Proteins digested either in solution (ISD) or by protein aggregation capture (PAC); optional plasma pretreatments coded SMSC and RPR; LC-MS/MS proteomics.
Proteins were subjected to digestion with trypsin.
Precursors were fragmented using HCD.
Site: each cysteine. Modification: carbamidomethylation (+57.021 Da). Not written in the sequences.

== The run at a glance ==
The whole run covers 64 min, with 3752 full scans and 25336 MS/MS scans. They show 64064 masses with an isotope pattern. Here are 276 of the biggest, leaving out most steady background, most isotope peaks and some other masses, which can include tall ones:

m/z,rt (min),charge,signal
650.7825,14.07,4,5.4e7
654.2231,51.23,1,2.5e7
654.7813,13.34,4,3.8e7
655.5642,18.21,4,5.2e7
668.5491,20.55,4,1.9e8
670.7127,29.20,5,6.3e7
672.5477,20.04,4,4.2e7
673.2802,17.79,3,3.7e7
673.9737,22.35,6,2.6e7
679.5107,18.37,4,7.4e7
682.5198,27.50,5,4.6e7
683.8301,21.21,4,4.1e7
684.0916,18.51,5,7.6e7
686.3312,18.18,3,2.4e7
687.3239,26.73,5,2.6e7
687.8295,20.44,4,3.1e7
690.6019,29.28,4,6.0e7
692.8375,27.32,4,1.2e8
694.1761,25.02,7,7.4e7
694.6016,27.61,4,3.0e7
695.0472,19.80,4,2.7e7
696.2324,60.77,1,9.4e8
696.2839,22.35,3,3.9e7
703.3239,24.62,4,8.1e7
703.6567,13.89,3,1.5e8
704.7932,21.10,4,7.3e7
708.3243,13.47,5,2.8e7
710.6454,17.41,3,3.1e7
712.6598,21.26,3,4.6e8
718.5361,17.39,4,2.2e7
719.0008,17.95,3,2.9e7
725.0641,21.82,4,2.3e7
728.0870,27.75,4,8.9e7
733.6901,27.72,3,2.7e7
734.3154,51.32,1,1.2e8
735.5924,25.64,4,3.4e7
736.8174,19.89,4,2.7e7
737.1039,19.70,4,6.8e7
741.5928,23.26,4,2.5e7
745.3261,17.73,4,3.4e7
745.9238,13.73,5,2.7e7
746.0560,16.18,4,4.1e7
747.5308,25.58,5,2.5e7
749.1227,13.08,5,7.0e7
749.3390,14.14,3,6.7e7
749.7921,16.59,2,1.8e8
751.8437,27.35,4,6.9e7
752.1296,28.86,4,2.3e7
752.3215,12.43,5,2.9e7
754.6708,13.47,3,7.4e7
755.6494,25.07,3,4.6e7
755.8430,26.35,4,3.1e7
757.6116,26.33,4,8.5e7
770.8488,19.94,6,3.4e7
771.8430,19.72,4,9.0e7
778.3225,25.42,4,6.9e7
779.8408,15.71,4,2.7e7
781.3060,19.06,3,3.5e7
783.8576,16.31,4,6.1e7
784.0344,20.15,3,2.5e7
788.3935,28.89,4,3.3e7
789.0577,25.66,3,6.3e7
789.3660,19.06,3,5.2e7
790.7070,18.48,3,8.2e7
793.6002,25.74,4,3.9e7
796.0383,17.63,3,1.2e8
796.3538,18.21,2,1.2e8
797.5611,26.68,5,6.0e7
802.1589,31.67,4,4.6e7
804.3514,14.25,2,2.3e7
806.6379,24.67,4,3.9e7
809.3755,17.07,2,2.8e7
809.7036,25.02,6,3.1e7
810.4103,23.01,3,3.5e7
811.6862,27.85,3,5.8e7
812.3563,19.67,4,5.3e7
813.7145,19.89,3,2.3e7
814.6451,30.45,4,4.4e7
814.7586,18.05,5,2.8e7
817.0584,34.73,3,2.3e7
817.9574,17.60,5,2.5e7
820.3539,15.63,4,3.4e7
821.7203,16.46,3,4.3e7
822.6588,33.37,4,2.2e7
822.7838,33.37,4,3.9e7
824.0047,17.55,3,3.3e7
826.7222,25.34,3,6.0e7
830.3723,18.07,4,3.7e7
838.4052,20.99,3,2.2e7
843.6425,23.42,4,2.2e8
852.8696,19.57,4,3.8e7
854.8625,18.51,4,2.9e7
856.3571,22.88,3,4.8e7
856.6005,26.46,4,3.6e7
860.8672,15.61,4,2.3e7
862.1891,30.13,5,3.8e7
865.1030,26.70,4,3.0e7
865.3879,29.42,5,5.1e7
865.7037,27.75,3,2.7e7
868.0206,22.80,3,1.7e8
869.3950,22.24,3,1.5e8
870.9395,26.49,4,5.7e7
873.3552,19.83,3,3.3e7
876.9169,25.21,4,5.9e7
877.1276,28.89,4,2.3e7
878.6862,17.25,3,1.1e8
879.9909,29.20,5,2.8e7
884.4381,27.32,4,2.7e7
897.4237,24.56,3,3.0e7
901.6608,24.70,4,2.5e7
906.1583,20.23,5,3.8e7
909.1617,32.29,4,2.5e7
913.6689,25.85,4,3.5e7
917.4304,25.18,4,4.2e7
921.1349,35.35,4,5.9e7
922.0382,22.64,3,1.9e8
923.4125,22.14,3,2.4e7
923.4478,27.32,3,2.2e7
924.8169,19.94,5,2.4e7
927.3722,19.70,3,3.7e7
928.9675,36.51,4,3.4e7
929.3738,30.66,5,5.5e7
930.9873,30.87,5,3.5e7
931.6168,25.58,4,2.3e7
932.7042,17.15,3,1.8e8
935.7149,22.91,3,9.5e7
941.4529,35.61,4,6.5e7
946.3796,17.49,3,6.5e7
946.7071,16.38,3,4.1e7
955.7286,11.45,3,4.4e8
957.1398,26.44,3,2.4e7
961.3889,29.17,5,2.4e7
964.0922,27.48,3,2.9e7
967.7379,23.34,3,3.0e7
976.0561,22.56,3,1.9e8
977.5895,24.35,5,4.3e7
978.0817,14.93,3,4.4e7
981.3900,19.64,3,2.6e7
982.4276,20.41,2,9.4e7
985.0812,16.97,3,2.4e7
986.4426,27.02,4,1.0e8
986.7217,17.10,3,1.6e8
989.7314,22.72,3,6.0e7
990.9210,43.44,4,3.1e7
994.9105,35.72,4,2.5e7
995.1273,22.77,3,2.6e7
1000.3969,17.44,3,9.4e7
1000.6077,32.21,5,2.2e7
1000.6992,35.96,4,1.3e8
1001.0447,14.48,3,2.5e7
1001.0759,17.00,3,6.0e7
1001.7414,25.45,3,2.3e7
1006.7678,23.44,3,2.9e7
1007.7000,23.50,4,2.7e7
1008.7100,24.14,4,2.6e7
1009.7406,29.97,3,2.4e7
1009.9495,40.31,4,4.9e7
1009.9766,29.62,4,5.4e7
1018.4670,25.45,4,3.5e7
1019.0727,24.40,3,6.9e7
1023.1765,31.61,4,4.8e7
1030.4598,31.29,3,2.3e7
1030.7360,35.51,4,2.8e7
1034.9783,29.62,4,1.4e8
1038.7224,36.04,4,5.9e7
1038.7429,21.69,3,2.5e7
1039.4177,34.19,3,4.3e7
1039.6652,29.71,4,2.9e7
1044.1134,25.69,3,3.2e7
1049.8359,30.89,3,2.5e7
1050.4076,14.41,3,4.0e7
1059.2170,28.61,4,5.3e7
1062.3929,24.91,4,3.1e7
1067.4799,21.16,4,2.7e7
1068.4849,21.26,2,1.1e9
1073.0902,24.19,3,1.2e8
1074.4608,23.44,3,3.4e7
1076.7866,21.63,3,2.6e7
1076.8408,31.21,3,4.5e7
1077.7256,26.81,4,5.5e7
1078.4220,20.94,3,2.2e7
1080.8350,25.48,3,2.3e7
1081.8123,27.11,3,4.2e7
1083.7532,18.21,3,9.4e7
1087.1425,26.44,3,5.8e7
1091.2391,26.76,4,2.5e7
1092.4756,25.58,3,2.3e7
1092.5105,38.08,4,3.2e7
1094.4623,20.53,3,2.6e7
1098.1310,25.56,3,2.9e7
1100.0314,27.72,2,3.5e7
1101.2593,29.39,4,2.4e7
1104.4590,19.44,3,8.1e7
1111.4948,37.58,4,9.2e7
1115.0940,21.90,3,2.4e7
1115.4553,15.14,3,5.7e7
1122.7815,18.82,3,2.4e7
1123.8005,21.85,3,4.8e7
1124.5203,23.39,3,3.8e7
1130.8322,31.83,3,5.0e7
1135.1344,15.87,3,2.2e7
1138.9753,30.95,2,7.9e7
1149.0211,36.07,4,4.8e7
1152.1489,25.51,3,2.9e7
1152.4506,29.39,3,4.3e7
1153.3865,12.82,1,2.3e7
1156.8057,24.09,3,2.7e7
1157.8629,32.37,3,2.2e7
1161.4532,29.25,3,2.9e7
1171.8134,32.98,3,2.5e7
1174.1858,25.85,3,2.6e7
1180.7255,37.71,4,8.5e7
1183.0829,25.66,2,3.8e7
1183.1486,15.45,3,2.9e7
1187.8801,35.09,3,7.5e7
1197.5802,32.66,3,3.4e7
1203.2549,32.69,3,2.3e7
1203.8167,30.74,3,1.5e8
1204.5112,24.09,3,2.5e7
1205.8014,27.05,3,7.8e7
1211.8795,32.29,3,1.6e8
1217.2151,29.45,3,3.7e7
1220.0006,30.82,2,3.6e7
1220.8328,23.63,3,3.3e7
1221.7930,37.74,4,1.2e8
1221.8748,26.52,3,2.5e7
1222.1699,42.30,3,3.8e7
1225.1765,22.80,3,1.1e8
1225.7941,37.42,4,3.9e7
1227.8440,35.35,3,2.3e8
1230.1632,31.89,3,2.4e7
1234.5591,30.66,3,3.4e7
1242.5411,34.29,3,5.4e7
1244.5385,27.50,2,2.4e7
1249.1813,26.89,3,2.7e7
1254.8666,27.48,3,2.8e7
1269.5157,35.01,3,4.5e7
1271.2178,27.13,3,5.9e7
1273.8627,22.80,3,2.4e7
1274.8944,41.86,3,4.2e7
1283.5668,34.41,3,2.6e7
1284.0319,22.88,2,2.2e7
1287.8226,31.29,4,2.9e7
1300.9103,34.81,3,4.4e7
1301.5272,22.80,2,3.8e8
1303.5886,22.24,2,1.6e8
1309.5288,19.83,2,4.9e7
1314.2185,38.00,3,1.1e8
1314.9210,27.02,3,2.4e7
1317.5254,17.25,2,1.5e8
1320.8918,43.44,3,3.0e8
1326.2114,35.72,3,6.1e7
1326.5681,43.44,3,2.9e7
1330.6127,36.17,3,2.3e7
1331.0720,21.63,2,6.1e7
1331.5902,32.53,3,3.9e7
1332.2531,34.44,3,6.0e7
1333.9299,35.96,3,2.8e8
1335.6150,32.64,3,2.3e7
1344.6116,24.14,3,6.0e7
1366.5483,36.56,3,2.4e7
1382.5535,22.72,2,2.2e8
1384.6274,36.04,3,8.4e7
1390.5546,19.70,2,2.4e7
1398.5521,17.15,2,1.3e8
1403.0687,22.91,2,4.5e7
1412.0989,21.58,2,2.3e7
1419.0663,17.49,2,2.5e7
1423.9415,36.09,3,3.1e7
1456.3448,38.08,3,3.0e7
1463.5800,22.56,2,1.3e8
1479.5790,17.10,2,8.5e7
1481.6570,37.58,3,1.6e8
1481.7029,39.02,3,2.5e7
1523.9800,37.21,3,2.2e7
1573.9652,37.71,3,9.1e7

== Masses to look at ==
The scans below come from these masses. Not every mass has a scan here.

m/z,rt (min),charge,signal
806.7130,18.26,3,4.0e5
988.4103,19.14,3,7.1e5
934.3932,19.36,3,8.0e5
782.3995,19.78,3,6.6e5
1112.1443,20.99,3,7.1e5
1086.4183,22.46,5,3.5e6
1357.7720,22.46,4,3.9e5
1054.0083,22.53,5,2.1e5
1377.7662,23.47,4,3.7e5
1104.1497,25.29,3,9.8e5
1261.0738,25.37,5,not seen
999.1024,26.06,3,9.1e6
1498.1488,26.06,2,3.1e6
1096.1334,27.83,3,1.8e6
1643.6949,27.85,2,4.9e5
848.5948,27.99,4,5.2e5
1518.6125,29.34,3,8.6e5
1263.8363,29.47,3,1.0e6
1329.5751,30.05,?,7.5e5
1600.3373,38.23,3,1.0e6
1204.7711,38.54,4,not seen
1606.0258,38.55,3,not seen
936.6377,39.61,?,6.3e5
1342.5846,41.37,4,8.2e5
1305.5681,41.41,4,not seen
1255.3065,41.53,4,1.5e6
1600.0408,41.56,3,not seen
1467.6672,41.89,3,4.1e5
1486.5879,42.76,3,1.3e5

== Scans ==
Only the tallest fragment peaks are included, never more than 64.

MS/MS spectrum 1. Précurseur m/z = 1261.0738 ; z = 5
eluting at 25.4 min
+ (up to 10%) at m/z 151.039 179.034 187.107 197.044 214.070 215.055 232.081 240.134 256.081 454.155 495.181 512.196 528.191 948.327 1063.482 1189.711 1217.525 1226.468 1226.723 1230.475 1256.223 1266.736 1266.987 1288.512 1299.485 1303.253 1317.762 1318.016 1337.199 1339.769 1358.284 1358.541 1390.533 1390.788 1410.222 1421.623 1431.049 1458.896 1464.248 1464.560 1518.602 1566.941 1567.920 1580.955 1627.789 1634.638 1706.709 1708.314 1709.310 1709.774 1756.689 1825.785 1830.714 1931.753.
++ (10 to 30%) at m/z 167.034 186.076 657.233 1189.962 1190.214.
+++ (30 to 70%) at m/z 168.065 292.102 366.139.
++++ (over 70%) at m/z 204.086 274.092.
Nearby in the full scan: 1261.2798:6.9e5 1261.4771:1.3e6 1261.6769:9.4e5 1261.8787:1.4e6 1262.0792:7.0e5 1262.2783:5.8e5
Putative peptide: none found

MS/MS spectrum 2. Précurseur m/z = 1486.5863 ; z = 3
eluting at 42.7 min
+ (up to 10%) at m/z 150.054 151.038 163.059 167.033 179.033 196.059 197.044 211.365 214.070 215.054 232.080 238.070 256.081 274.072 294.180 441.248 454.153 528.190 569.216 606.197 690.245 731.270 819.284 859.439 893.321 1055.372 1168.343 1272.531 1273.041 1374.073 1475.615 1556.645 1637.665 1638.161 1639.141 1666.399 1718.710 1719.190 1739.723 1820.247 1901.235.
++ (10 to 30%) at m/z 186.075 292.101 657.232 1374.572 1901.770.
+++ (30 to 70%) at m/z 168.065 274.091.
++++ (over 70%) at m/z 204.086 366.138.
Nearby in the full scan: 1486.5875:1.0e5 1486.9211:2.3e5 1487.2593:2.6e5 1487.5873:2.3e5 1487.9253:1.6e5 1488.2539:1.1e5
Putative peptide: no confident match

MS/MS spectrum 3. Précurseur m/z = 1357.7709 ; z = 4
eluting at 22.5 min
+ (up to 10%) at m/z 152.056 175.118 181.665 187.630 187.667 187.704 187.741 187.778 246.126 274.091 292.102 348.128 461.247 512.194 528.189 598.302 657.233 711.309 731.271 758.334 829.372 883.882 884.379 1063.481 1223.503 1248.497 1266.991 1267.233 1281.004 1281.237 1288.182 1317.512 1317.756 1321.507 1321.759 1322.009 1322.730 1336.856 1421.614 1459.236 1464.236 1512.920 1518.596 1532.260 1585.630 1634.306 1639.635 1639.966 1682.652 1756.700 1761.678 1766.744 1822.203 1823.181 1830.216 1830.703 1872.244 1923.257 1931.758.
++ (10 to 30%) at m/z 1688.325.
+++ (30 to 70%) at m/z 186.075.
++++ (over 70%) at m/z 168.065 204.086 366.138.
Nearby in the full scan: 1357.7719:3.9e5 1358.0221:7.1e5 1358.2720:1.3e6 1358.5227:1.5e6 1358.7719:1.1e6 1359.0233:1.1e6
Putative peptide: CINGTCYCEEGFTGEDCGKPTCPHACHTQGR carrying about 1769 Da of N-glycan of unsettled composition (90%)
Annotation:
HexNAc-2H2O oxonium	168.065
y1	175.118
HexNAc-H2O oxonium	186.075
HexNAc oxonium	204.086
a2	246.126
HexHexNAc oxonium	366.138
y4	461.247
HexHexNAcFuc oxonium	512.194
Hex2HexNAc oxonium	528.189
y5	598.302
y12++	711.309
y6	758.334
y7	829.372
y15++	883.882
y15++ isotope	884.379
y9	1063.481
y10	1223.503
Y1+++	1288.182
Y1+Fuc+++	1336.856
y12	1421.614
y15	1766.744
Y0++	1830.216
Y0++ isotope	1830.703
Y1++	1931.758

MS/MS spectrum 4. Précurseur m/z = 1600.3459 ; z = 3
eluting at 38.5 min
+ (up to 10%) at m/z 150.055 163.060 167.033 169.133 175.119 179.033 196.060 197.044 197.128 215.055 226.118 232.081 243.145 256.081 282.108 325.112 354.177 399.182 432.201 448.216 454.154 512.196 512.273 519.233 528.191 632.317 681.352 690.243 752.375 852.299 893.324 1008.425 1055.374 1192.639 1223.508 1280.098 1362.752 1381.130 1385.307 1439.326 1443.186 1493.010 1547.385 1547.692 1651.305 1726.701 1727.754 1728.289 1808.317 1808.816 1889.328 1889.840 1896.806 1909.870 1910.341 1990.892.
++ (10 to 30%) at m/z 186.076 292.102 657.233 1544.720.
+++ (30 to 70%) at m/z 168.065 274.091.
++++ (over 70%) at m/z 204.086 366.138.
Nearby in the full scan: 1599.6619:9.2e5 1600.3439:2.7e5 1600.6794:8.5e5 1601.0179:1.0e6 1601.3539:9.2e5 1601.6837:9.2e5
Putative peptide: VDIPQQPMGIIAVANDTNSCELSPCR plus an N-glycan near 1914 Da; its composition is open (90%)
Annotation:
HexNAc-2H2O oxonium	168.065
y1	175.119
HexNAc-H2O oxonium	186.076
HexNAc oxonium	204.086
int PQ	226.118
NeuAc-H2O oxonium	274.091
NeuAc oxonium	292.102
int PQQ	354.177
HexHexNAc oxonium	366.138
y3	432.201
y4	519.233
Hex2HexNAc oxonium	528.191
y5	632.317
HexHexNAcNeuAc oxonium	657.233
b6	681.352
y8	1008.425
b11	1192.639
y10	1223.508
b13	1362.752
Y0++	1443.186
Y1++	1544.720
Y4++	1808.317
Y4++ isotope	1808.816
Y5++	1889.328
Y5++ isotope	1889.840

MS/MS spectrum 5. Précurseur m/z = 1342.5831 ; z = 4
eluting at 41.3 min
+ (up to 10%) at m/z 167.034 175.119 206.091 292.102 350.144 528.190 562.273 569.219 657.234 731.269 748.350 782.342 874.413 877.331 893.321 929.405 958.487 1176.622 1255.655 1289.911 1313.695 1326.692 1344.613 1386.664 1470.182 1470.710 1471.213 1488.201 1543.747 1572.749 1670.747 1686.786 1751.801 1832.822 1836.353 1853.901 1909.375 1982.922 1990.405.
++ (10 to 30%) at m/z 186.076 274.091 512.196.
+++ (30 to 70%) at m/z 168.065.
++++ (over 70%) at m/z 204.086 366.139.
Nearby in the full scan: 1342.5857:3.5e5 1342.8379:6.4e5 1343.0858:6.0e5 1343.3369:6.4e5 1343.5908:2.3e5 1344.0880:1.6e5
Putative peptide: NPNNDQVFPN(+2627.95)GTLAPSIPIWGGSWR at M+2 (90%)
Annotation:
HexNAc-2H2O oxonium	168.065
y1	175.119
HexNAc-H2O oxonium	186.076
HexNAc oxonium	204.086
NeuAc-H2O oxonium	274.091
NeuAc oxonium	292.102
HexHexNAc oxonium	366.139
HexHexNAcFuc oxonium	512.196
Hex2HexNAc oxonium	528.190
y5	562.273
HexHexNAcNeuAc oxonium	657.234
y6	748.350
b7	782.342
b8	929.405
y8	958.487
y11	1255.655
y12	1326.692
Y1++	1470.710
Y1++ isotope	1471.213
Y1+Fuc++	1543.747

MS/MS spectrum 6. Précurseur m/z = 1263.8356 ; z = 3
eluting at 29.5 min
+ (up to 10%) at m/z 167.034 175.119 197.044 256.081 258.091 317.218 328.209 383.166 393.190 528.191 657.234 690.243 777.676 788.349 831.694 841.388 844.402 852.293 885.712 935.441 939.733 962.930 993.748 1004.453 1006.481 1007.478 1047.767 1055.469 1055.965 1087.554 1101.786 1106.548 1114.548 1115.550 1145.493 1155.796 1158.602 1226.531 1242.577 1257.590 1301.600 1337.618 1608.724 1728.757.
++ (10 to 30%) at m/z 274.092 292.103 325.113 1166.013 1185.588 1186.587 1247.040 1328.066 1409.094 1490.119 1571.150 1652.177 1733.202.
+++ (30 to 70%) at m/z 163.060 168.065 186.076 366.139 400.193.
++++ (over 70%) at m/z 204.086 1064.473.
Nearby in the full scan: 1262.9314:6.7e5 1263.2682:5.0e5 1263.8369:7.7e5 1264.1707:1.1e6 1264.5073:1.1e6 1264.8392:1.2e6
Putative peptide: RQDPASWNETFAEMSR, glycosylated (about 1865 Da of glycan, composition uncertain) (90%)
Annotation:
HexNAc-2H2O oxonium	168.065
y1	175.119
HexNAc-H2O oxonium	186.076
HexNAc oxonium	204.086
HexHexNAc oxonium	366.139
b3-NH3	383.166
y3	393.190
b3	400.193
Hex2HexNAc oxonium	528.191
Y2+++	777.676
Y3+++	831.694
b7	841.388
Y4+++	885.712
Y5+++	939.733
Y0++	962.930
Y1++	1064.473
Y2++	1166.013
Y3++	1247.040
Y4++	1328.066
Y5++	1409.094

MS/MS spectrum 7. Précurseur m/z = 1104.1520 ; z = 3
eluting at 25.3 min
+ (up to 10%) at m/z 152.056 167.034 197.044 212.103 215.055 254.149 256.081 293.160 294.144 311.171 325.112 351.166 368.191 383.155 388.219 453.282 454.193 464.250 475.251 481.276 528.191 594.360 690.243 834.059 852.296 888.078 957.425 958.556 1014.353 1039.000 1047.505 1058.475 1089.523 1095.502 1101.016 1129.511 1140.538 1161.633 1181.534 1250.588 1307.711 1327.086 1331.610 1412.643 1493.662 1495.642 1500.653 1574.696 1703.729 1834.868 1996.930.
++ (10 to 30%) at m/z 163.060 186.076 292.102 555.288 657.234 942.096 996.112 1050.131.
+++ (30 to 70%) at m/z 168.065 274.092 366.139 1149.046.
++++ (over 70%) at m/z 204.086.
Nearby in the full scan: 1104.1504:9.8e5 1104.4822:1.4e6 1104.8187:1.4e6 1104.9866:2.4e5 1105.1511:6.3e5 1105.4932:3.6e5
Putative peptide: NPVGLIGAENATGETDPSHSK plus an N-glycan near 1216 Da; its composition is open (90%)
Annotation:
HexNAc-2H2O oxonium	168.065
HexNAc-H2O oxonium	186.076
HexNAc oxonium	204.086
b2	212.103
int PVG	254.149
b3-H2O	293.160
b3-NH3	294.144
b3	311.171
b4-NH3	351.166
HexHexNAc oxonium	366.139
b4	368.191
a5	453.282
b5-NH3	464.250
b5	481.276
Hex2HexNAc oxonium	528.191
y5	555.288
b6	594.360
Y2+++	834.059
Y3+++	888.078
Y4+++	942.096
y9	957.425
Y5+++	996.112
Y0++	1047.505
y10	1058.475
y11	1129.511
Y1++	1149.046
Y2++	1250.588
Y3++	1331.610
Y4++	1412.643
Y5++	1493.662
y15	1500.653

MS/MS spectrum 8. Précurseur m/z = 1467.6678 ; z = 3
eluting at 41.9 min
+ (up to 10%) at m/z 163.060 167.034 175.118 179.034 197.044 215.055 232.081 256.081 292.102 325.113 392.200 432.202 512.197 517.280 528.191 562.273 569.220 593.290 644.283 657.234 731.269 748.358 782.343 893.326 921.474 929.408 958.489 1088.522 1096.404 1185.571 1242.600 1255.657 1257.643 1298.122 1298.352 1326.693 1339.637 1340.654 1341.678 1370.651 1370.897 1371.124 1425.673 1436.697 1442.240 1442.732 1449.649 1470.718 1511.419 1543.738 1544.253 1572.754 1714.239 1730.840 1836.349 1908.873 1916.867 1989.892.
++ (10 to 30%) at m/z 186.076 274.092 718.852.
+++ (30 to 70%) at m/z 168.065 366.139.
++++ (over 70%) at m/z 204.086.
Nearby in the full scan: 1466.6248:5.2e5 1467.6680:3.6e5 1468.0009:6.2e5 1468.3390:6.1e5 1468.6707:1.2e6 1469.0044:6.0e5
Putative peptide: not identified

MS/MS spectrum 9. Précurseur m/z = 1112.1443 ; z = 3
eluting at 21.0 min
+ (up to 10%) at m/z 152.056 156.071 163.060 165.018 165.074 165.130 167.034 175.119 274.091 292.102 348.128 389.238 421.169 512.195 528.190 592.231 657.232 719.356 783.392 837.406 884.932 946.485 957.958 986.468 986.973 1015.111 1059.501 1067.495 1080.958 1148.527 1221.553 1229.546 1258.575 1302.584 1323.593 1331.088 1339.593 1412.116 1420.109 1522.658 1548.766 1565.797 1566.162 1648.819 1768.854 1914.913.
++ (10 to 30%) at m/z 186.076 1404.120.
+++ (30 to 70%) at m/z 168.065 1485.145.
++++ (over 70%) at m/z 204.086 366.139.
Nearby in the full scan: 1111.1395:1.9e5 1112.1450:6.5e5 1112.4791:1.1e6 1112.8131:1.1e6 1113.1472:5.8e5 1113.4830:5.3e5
Putative peptide: YEQAKNISQDLEK carrying about 1769 Da of N-glycan of unsettled composition (90%)
Annotation:
HexNAc-2H2O oxonium	168.065
HexNAc-H2O oxonium	186.076
HexNAc oxonium	204.086
HexHexNAc oxonium	366.139
y3	389.238
b3	421.169
HexHexNAcFuc oxonium	512.195
Hex2HexNAc oxonium	528.190
y6	719.356
Y0++	783.392
Y1++	884.932
y8	946.485
Y1+Fuc++	957.958
Y2++	986.468
Y2++ isotope	986.973
Y2+Fuc++	1059.501
Y3++	1067.495
Y4++	1148.527
Y5++	1229.546
Y0	1565.797
Y1	1768.854
Y1+Fuc	1914.913

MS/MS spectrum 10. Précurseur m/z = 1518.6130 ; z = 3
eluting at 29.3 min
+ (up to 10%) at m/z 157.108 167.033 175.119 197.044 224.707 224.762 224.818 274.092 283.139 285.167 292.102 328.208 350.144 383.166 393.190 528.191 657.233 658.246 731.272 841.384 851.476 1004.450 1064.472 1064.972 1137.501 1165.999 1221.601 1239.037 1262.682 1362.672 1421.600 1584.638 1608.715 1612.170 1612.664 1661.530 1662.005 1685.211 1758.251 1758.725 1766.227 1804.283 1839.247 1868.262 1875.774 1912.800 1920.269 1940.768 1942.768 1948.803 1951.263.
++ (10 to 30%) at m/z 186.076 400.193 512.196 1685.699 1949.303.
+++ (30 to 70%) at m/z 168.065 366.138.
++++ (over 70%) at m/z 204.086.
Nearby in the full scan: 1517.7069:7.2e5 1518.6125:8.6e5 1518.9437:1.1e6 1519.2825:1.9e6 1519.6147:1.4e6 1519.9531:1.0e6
Putative peptide: RQDPASWN(+2627.95)ETFAEMSR at M+1 (90%)
Annotation:
y1-H2O	157.108
HexNAc-2H2O oxonium	168.065
y1	175.119
HexNAc-H2O oxonium	186.076
HexNAc oxonium	204.086
NeuAc-H2O oxonium	274.092
b2	285.167
NeuAc oxonium	292.102
HexHexNAc oxonium	366.138
b3-NH3	383.166
y3	393.190
b3	400.193
HexHexNAcFuc oxonium	512.196
Hex2HexNAc oxonium	528.191
HexHexNAcNeuAc oxonium	657.233
Y1++	1064.472
Y1++ isotope	1064.972
Y1+Fuc++	1137.501
Y2+Fuc++	1239.037

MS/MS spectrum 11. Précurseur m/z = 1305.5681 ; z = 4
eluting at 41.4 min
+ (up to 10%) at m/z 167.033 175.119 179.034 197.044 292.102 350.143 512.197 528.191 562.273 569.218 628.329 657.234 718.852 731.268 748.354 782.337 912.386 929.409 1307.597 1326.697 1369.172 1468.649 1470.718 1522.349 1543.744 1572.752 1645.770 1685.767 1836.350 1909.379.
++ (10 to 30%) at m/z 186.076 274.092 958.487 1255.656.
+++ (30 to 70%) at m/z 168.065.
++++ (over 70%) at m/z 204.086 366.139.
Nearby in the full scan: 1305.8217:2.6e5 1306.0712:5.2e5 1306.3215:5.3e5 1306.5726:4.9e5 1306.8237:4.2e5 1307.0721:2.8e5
Putative peptide: NPNNDQVFPNGTLAPSIPIWGGSWR, glycosylated (about 2482 Da of glycan, composition uncertain) (90%)
Annotation:
HexNAc-2H2O oxonium	168.065
y1	175.119
HexNAc-H2O oxonium	186.076
HexNAc oxonium	204.086
NeuAc-H2O oxonium	274.092
NeuAc oxonium	292.102
HexHexNAc oxonium	366.139
Hex2HexNAc oxonium	528.191
y5	562.273
y11++	628.329
HexHexNAcNeuAc oxonium	657.234
y6	748.354
b7	782.337
b8-NH3	912.386
b8	929.409
y8	958.487
y11	1255.656
y12	1326.697
Y0++	1369.172
Y1++	1470.718

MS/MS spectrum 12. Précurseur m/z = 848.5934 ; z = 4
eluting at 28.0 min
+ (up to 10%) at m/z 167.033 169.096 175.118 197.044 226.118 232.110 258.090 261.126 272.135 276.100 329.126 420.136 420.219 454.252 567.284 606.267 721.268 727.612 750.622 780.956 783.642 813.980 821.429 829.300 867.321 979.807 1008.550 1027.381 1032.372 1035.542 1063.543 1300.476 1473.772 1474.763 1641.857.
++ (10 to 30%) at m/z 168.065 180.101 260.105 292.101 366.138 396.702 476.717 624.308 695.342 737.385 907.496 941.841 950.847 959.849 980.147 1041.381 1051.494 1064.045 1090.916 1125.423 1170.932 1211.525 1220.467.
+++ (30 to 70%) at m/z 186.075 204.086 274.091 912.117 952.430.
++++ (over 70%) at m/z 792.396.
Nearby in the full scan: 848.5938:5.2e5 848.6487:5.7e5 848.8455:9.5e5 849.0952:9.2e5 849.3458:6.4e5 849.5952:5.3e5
Putative peptide: DRP(+15.99)CQNGGQCHDSESSSYVCVCPAGFTGSR (35%)
Annotation:
int PA	169.096
y1	175.118
int PAG	226.118
int VC-CO	232.110
int CP	258.090
int VC	260.105
b2	272.135
int CPA	329.126
y8++	396.702
int CVC	420.136
y4	420.219
y9++	476.717
y5	567.284
y11++	606.267
y6	624.308
y7	695.342
b12++	721.268
b19+++	727.612
b20+++	780.956
y8	792.396
b21+++	813.980
b14++	829.300
b22+++	867.321
b17-H2O++	950.847
y9	952.430
b17++	959.849
b18-H2O++	1032.372
b18++	1041.381
y10	1051.494
b19++	1090.916
b20++	1170.932
y11	1211.525
b21++	1220.467
b22++	1300.476

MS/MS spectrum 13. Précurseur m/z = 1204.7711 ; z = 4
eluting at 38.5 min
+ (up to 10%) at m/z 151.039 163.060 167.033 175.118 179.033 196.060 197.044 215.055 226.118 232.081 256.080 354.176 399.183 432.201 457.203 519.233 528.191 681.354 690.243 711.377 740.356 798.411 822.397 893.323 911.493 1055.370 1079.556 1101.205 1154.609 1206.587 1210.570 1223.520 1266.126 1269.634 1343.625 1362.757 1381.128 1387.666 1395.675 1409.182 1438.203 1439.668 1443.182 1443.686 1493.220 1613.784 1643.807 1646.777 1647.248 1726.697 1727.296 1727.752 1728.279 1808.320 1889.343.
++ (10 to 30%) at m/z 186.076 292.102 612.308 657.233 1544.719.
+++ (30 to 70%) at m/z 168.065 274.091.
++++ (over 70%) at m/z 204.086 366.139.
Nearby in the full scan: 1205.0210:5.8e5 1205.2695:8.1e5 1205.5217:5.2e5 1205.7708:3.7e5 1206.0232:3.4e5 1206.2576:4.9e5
Putative peptide: VDIPQQPMGIIAVANDTNSCELSPCR plus an N-glycan near 1931 Da; its composition is open (90%)
Annotation:
HexNAc-2H2O oxonium	168.065
y1	175.118
HexNAc-H2O oxonium	186.076
HexNAc oxonium	204.086
int PQ	226.118
int PQQ	354.176
HexHexNAc oxonium	366.139
y3	432.201
y4	519.233
Hex2HexNAc oxonium	528.191
b6	681.354
b10	1079.556
y10	1223.520
Y0++	1443.182
Y0++ isotope	1443.686
Y1++	1544.719
Y3++	1727.296
Y4++	1808.320
Y5++	1889.343

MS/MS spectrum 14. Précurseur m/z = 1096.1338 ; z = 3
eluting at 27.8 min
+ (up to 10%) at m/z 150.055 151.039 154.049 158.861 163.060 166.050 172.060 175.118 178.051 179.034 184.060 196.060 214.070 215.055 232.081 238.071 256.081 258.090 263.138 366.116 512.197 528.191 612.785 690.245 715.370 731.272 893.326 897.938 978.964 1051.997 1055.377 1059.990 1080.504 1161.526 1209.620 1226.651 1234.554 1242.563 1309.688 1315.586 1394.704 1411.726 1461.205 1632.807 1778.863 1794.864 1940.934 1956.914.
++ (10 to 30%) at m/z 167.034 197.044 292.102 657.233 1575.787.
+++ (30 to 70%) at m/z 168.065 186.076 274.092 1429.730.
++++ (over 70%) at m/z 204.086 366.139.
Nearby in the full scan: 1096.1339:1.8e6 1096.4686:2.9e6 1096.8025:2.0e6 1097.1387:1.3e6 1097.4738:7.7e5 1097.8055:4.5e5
Putative peptide: VYVYALN(+2059.73)QTR (90%)
Annotation:
HexNAc-2H2O oxonium	168.065
y1	175.118
HexNAc-H2O oxonium	186.076
HexNAc oxonium	204.086
b2	263.138
NeuAc-H2O oxonium	274.092
NeuAc oxonium	292.102
HexHexNAc oxonium	366.139
HexHexNAcFuc oxonium	512.197
Hex2HexNAc oxonium	528.191
HexHexNAcNeuAc oxonium	657.233
Y1++	715.370
Y3++	897.938
Y4++	978.964
Y5++	1059.990
Y0	1226.651
Y1	1429.730
Y1+Fuc	1575.787
Y2	1632.807
Y2+Fuc	1778.863
Y3	1794.864
Y4	1956.914

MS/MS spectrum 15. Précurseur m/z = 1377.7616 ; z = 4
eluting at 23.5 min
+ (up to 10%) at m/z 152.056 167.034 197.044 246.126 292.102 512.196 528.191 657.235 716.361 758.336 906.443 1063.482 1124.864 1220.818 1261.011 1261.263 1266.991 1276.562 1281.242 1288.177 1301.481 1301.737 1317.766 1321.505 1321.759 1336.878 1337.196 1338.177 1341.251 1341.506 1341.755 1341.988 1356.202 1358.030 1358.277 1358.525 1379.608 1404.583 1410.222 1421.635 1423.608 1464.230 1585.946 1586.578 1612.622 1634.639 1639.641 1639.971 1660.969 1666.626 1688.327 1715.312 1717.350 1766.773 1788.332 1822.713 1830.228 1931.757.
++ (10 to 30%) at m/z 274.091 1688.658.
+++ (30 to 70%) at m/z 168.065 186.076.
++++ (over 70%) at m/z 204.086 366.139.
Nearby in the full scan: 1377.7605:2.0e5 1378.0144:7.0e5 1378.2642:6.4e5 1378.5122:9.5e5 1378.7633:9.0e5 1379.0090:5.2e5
Putative peptide: unknown

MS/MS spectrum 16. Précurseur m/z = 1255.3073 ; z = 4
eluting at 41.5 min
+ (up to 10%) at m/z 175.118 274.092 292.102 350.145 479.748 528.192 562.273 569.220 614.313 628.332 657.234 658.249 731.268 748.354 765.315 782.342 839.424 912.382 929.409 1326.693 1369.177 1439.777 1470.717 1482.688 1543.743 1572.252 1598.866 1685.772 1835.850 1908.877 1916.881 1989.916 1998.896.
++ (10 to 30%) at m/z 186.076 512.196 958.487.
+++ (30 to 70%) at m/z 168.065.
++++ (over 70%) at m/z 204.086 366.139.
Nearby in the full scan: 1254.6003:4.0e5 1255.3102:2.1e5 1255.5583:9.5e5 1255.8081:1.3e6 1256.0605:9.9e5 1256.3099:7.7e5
Putative peptide: NPNNDQVFPNGTLAPSIPIWGGSWR plus an N-glycan near 2280 Da; its composition is open, taking the precursor as the M+1 isotope peak (90%)
Annotation:
HexNAc-2H2O oxonium	168.065
y1	175.118
HexNAc-H2O oxonium	186.076
HexNAc oxonium	204.086
HexHexNAc oxonium	366.139
y8++	479.748
HexHexNAcFuc oxonium	512.196
Hex2HexNAc oxonium	528.192
y5	562.273
y11++	628.332
y6	748.354
b7-NH3	765.315
b7	782.342
b8-NH3	912.382
b8	929.409
y8	958.487
y12	1326.693
Y0++	1369.177
y13	1439.777
Y1++	1470.717
b14	1482.688
Y1+Fuc++	1543.743
Y2++	1572.252

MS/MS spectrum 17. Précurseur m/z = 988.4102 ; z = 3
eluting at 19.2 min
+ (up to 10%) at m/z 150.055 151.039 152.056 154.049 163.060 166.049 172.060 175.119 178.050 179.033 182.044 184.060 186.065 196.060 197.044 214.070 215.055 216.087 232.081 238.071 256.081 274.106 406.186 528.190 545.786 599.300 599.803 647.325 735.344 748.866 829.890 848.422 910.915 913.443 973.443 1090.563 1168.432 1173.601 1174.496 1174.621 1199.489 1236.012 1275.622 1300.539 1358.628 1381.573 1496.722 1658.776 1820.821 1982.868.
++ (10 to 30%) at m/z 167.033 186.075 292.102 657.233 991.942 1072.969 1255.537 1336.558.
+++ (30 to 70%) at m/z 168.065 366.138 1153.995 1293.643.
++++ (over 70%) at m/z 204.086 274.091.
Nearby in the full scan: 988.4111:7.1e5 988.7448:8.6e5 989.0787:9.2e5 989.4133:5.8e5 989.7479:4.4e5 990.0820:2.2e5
Putative peptide: KN(+1872.65)ITLDCAR (90%)
Annotation:
HexNAc-2H2O oxonium	168.065
y1	175.119
HexNAc-H2O oxonium	186.075
HexNAc oxonium	204.086
NeuAc-H2O oxonium	274.091
NeuAc oxonium	292.102
HexHexNAc oxonium	366.138
y3	406.186
Hex2HexNAc oxonium	528.190
Y0++	545.786
Y1++	647.325
HexHexNAcNeuAc oxonium	657.233
y6	735.344
Y2++	748.866
Y3++	829.890
y7	848.422
Y4++	910.915
Y5++	991.942
Y0	1090.563
Y1	1293.643
Y2	1496.722
Y3	1658.776
Y4	1820.821
Y5	1982.868

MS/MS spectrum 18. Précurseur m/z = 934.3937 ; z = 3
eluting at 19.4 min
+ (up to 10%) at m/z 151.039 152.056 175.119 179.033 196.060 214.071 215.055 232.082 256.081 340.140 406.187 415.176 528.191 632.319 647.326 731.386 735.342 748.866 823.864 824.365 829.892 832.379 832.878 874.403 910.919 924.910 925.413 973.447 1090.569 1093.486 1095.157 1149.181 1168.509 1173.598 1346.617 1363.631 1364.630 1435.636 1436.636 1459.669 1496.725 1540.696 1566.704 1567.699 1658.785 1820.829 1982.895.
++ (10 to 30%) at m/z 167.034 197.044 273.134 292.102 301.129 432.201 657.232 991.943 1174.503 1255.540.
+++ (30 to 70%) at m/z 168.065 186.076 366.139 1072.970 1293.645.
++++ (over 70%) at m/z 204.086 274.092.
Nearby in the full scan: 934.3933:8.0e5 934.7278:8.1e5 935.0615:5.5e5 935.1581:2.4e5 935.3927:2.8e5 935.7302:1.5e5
Putative peptide: KN(+1710.60)ITLDCAR (90%)
Annotation:
HexNAc-2H2O oxonium	168.065
y1	175.119
HexNAc-H2O oxonium	186.076
HexNAc oxonium	204.086
NeuAc-H2O oxonium	274.092
NeuAc oxonium	292.102
HexHexNAc oxonium	366.139
y3	406.187
Hex2HexNAc oxonium	528.191
Y1++	647.326
HexHexNAcNeuAc oxonium	657.232
y6	735.342
Y2++	748.866
Y3++	829.892
Y4++	910.919
Y5++	991.943
Y0	1090.569
Y1	1293.645
Y2	1496.725
Y3	1658.785
Y4	1820.829
Y5	1982.895

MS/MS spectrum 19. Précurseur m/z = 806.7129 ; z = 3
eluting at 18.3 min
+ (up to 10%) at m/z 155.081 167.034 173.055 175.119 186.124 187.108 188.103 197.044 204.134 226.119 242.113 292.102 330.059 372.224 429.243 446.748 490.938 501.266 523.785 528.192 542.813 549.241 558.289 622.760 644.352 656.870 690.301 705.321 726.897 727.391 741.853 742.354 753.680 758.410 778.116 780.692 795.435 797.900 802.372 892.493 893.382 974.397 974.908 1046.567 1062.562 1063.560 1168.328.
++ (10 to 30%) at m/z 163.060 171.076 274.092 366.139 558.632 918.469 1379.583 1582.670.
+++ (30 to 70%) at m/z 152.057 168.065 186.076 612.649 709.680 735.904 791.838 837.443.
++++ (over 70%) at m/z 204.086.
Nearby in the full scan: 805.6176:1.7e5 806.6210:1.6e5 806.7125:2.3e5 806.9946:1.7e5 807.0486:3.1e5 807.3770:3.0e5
Putative peptide: unidentified

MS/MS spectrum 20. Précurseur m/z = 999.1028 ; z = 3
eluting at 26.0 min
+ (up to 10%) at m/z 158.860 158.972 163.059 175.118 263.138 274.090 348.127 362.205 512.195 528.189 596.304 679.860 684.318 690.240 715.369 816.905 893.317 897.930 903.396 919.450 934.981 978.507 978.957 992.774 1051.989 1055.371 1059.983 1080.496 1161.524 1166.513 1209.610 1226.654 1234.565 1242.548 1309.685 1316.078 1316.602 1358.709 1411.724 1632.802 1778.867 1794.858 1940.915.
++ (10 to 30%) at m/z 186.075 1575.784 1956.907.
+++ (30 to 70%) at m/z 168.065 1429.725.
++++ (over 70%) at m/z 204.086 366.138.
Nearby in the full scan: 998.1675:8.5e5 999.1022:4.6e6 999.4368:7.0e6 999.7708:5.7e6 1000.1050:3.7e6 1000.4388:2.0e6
Putative peptide: VYVYALN(+1768.64)QTR (90%)
Annotation:
HexNAc-2H2O oxonium	168.065
y1	175.118
HexNAc-H2O oxonium	186.075
HexNAc oxonium	204.086
b2	263.138
b3	362.205
HexHexNAc oxonium	366.138
HexHexNAcFuc oxonium	512.195
Hex2HexNAc oxonium	528.189
b5	596.304
Y1++	715.369
Y2++	816.905
Y3++	897.930
Y4++	978.957
Y5++	1059.983
Y0	1226.654
Y1	1429.725
Y1+Fuc	1575.784
Y2	1632.802
Y2+Fuc	1778.867
Y3	1794.858
Y4	1956.907

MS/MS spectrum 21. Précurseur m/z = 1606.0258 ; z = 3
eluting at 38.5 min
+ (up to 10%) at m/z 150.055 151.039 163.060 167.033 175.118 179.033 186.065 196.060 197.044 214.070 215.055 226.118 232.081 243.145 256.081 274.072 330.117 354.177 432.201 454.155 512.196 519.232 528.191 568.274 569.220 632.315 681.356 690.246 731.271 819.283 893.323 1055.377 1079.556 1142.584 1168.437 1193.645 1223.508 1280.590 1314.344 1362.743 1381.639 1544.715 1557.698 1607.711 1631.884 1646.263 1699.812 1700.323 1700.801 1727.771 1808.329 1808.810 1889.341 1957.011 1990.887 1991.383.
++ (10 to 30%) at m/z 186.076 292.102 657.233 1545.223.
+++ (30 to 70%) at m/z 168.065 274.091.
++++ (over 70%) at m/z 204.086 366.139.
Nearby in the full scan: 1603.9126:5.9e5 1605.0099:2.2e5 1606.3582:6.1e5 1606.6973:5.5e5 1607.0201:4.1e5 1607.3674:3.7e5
Putative peptide: VDIPQQPMGIIAVANDTNSCELSPCR with an N-glycan of about 1931 Da, composition not settled (90%)
Annotation:
HexNAc-2H2O oxonium	168.065
y1	175.118
HexNAc-H2O oxonium	186.076
HexNAc oxonium	204.086
int PQ	226.118
int PQQ	354.177
HexHexNAc oxonium	366.139
y3	432.201
HexHexNAcFuc oxonium	512.196
y4	519.232
Hex2HexNAc oxonium	528.191
y5	632.315
b6	681.356
b10	1079.556
y10	1223.508
b13	1362.743
Y1++	1544.715
Y1++ isotope	1545.223
Y2++	1646.263
Y5++	1889.341

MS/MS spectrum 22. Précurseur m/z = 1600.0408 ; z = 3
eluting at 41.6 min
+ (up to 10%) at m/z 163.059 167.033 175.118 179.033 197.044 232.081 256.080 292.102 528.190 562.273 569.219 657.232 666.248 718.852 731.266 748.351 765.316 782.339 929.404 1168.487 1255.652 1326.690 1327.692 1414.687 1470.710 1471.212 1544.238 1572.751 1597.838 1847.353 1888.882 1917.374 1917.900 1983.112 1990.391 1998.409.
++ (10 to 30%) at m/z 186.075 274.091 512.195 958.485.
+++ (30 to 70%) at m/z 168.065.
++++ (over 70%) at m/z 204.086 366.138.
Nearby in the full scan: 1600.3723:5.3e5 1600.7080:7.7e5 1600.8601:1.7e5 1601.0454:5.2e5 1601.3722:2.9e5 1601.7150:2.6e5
Putative peptide: no reliable match

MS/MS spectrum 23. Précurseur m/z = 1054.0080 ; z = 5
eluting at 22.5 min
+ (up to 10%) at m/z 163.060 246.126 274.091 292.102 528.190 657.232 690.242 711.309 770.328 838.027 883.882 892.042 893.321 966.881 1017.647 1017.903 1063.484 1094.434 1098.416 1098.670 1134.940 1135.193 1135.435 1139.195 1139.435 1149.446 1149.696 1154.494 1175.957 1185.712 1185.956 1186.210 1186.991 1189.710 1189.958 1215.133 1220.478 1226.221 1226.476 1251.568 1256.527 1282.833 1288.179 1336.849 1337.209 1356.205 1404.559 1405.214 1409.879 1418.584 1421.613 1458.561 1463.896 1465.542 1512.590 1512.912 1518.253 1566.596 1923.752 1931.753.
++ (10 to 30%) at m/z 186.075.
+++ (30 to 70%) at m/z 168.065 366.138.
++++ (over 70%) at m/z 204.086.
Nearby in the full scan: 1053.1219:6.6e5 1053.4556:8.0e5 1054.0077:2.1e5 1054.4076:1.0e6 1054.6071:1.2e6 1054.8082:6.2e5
Putative peptide: no peptide assigned

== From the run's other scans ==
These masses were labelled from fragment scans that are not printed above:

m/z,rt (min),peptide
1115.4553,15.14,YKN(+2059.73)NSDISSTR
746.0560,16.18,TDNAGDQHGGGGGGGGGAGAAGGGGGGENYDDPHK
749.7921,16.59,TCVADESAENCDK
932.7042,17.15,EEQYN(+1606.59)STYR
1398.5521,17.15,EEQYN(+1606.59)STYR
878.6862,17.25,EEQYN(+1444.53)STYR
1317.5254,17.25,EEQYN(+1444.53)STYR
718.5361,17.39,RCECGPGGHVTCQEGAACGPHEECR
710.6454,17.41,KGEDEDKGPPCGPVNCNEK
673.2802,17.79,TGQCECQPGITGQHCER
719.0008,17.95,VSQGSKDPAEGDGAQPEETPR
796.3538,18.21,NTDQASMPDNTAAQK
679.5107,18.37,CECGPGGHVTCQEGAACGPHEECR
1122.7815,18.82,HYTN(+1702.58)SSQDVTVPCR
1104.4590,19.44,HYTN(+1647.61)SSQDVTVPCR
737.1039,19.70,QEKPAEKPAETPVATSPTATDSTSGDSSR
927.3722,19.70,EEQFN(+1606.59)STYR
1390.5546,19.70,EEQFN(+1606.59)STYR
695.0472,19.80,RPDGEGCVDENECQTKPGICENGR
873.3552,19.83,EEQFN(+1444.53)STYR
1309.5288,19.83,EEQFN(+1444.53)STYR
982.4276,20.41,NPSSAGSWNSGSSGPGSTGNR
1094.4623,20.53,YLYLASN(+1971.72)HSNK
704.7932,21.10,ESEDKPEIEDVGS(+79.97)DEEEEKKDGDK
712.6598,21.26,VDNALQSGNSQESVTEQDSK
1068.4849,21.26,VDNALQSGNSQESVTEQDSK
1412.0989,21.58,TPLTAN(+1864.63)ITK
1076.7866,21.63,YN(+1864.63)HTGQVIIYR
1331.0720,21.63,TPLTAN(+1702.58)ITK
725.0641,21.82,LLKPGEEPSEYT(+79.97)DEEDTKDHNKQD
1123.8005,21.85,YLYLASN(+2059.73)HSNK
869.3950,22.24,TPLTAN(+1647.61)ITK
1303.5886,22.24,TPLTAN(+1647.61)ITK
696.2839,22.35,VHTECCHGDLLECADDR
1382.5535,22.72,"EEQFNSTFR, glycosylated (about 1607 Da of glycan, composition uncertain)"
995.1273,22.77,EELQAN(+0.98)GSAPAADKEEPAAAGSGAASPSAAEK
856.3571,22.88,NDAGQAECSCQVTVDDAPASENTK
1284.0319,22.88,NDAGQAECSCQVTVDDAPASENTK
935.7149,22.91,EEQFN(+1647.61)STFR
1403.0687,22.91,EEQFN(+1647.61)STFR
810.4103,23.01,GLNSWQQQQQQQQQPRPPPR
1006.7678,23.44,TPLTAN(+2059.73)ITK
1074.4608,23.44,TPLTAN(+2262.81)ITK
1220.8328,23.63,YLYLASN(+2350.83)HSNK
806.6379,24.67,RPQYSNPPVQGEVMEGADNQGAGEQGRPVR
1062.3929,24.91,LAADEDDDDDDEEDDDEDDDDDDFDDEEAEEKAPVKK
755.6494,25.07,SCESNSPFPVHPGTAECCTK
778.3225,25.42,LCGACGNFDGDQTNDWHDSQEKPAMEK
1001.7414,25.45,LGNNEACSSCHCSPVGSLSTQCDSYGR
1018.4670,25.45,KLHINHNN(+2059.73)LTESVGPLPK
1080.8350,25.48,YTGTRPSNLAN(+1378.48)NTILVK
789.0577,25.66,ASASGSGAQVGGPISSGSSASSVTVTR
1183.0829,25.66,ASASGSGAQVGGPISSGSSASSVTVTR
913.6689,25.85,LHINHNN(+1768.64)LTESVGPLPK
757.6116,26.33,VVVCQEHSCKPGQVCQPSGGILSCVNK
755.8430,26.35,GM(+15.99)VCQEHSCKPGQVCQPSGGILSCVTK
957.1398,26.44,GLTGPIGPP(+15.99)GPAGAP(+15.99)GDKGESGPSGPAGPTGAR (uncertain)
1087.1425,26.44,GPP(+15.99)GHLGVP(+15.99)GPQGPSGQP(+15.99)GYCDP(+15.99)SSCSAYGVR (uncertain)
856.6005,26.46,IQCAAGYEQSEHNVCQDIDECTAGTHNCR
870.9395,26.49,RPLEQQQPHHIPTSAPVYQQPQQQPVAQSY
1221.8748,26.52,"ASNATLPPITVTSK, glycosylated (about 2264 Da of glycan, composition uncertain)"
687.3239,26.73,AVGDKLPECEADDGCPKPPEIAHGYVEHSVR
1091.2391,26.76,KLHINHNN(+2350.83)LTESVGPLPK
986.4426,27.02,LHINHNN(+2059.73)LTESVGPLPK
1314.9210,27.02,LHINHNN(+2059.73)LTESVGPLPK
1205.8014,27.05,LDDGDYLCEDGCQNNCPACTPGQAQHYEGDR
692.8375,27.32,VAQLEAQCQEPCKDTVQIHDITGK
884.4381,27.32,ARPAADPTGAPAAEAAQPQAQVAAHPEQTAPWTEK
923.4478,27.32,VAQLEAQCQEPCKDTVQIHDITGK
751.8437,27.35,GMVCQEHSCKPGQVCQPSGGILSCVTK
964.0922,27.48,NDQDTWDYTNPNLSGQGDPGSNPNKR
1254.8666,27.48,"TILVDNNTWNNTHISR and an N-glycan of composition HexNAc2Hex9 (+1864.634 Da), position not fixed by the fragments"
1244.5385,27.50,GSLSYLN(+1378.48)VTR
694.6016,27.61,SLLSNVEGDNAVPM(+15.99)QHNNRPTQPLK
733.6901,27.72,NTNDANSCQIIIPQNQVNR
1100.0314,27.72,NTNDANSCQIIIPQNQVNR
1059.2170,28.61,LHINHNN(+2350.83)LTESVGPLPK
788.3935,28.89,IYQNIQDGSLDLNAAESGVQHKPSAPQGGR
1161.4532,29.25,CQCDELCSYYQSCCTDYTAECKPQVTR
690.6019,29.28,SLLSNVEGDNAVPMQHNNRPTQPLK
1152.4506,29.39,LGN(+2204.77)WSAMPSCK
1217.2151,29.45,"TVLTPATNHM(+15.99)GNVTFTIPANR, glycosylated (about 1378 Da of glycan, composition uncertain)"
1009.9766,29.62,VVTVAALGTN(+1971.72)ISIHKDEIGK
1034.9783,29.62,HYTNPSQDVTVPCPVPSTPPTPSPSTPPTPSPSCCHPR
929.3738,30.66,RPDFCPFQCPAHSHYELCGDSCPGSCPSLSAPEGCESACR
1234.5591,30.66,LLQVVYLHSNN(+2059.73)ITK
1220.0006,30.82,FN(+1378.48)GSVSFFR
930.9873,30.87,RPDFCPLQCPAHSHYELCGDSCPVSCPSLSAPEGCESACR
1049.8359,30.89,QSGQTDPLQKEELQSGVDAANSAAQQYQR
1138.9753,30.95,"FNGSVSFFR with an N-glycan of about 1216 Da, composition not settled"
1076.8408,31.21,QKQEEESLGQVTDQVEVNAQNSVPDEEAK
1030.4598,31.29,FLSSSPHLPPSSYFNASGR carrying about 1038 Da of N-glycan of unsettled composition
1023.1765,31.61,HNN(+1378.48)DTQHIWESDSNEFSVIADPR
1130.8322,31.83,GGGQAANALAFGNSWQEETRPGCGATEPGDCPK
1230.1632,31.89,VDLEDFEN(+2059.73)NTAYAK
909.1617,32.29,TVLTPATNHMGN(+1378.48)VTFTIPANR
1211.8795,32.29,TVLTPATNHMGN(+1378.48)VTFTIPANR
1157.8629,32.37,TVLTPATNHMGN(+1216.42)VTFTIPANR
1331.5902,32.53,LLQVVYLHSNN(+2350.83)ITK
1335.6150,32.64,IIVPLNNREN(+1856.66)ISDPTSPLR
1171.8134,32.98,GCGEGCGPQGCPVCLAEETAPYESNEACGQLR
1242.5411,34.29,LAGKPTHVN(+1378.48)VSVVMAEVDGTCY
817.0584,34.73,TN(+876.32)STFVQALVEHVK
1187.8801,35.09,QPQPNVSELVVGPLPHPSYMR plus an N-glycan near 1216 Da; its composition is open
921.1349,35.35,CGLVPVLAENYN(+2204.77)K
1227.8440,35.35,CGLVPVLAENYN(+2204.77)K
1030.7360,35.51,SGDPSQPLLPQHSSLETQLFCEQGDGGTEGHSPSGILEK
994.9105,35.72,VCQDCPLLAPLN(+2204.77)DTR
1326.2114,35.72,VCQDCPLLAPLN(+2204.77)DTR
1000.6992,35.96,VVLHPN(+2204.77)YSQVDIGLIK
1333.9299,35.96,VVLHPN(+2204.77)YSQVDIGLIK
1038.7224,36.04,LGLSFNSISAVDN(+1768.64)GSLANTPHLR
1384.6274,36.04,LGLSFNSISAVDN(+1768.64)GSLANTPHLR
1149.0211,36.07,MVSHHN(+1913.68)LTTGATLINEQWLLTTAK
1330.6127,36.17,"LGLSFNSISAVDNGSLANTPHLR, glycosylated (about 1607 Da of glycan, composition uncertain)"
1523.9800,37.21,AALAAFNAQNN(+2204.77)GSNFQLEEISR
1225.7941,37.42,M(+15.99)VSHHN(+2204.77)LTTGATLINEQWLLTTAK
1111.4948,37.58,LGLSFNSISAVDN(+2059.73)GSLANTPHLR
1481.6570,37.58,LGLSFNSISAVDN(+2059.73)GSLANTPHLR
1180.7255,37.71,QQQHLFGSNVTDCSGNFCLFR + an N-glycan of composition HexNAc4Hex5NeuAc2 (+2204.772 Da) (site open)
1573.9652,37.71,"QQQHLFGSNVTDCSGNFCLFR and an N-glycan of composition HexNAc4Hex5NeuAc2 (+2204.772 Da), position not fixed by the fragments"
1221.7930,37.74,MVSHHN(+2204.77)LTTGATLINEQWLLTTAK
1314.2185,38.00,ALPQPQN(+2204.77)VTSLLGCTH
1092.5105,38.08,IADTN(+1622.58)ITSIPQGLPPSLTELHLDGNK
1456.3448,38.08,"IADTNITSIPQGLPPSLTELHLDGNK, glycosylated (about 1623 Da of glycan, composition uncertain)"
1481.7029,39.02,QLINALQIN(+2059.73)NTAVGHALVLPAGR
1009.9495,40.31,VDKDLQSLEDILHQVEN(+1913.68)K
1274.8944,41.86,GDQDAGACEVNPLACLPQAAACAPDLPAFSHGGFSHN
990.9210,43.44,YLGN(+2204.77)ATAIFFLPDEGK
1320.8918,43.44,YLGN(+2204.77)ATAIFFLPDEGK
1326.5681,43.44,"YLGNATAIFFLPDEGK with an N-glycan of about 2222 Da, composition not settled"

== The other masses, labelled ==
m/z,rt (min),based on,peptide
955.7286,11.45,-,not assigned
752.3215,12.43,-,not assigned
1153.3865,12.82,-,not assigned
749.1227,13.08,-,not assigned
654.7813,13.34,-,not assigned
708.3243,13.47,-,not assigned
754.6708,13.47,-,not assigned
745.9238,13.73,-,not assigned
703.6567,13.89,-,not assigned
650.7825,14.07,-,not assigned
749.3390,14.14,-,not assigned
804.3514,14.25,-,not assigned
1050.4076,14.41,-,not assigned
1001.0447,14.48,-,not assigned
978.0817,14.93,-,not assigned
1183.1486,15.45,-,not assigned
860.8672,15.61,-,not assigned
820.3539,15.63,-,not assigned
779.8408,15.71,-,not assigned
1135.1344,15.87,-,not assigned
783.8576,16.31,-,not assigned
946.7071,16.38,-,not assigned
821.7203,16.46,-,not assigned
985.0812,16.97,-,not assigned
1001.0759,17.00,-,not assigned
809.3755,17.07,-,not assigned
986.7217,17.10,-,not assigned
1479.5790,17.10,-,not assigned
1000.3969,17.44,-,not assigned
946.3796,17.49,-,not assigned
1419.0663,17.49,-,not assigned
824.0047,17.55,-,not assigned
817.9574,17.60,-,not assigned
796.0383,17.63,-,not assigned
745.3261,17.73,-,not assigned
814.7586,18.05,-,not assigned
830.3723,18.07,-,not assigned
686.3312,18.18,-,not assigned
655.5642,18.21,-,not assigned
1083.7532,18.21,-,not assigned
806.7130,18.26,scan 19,not assigned
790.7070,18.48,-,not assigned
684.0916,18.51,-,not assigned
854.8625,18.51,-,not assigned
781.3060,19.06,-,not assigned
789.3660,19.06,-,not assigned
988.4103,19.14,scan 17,KN(+1872.65)ITLDCAR
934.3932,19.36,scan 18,KN(+1710.60)ITLDCAR
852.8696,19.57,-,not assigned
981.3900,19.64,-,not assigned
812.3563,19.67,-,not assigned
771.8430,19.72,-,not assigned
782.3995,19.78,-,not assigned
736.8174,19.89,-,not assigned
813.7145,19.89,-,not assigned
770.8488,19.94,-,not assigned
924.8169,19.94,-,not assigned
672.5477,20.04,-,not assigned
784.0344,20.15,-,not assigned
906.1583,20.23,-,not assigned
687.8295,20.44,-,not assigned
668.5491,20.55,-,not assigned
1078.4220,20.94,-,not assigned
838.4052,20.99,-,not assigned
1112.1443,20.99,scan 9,"YEQAKNISQDLEK with an N-glycan of about 1769 Da, composition not settled"
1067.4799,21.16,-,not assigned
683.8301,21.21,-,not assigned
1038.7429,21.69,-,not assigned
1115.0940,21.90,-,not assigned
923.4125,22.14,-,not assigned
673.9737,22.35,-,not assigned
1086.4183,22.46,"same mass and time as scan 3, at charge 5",CINGTCYCEEGFTGEDCGKPTCPHACHTQGR plus an N-glycan near 1769 Da; its composition is open
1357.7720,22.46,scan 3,CINGTCYCEEGFTGEDCGKPTCPHACHTQGR carrying about 1769 Da of N-glycan of unsettled composition
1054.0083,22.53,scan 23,not assigned
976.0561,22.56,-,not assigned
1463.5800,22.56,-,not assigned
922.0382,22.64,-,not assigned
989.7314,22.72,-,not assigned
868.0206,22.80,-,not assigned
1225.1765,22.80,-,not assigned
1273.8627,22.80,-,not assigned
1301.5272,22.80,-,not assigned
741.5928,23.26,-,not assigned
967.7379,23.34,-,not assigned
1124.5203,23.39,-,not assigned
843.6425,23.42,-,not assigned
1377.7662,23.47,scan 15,not assigned
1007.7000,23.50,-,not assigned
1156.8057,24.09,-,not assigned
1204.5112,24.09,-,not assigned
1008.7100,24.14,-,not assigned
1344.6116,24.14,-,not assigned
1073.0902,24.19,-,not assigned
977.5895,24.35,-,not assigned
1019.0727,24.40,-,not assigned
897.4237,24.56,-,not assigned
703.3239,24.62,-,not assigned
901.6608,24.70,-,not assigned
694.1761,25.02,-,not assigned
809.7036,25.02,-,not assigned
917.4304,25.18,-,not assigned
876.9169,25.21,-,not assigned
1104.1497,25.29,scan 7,NPVGLIGAENATGETDPSHSK plus an N-glycan near 1216 Da; its composition is open
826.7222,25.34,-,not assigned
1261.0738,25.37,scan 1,not assigned
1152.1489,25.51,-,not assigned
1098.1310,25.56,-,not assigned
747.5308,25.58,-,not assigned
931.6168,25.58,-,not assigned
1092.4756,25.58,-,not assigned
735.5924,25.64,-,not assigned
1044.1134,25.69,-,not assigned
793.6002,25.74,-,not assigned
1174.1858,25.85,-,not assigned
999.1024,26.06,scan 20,VYVYALN(+1768.64)QTR
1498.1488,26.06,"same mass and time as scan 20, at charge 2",VYVYALN(+1768.64)QTR
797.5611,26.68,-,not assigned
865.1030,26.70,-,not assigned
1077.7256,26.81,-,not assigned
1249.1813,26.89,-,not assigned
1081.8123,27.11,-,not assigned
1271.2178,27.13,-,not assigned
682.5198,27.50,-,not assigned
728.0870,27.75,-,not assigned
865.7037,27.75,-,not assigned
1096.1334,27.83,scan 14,VYVYALN(+2059.73)QTR
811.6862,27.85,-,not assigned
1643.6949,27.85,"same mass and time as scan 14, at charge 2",VYVYALN(+2059.73)QTR
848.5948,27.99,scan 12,DRP(+15.99)CQNGGQCHDSESSSYVCVCPAGFTGSR (only a guess)
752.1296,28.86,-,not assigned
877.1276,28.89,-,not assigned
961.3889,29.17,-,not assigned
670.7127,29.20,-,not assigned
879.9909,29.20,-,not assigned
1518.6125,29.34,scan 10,RQDPASWN(+2627.95)ETFAEMSR at M+1
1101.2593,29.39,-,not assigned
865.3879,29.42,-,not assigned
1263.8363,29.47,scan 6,RQDPASWNETFAEMSR plus an N-glycan near 1865 Da; its composition is open
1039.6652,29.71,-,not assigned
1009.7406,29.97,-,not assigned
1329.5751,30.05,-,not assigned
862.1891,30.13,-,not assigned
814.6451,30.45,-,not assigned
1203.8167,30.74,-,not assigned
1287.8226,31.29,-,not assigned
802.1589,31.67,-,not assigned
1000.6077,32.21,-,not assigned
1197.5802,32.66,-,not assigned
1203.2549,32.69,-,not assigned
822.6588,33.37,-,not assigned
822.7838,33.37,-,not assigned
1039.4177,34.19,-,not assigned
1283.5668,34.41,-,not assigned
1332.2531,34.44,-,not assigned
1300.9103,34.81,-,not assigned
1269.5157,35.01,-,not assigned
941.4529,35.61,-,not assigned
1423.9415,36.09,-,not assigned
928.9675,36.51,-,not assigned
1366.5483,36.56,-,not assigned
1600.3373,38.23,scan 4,"VDIPQQPMGIIAVANDTNSCELSPCR with an N-glycan of about 1914 Da, composition not settled"
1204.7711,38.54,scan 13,"VDIPQQPMGIIAVANDTNSCELSPCR with an N-glycan of about 1931 Da, composition not settled"
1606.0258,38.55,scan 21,VDIPQQPMGIIAVANDTNSCELSPCR plus an N-glycan near 1931 Da; its composition is open
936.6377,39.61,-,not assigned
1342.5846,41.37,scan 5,NPNNDQVFPN(+2627.95)GTLAPSIPIWGGSWR at M+2
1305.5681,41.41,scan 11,"NPNNDQVFPNGTLAPSIPIWGGSWR with an N-glycan of about 2482 Da, composition not settled"
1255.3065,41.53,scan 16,"NPNNDQVFPNGTLAPSIPIWGGSWR, glycosylated (about 2280 Da of glycan, composition uncertain), taking the precursor as the M+1 isotope peak"
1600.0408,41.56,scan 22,not assigned
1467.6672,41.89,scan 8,not assigned
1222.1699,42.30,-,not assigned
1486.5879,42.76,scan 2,not assigned
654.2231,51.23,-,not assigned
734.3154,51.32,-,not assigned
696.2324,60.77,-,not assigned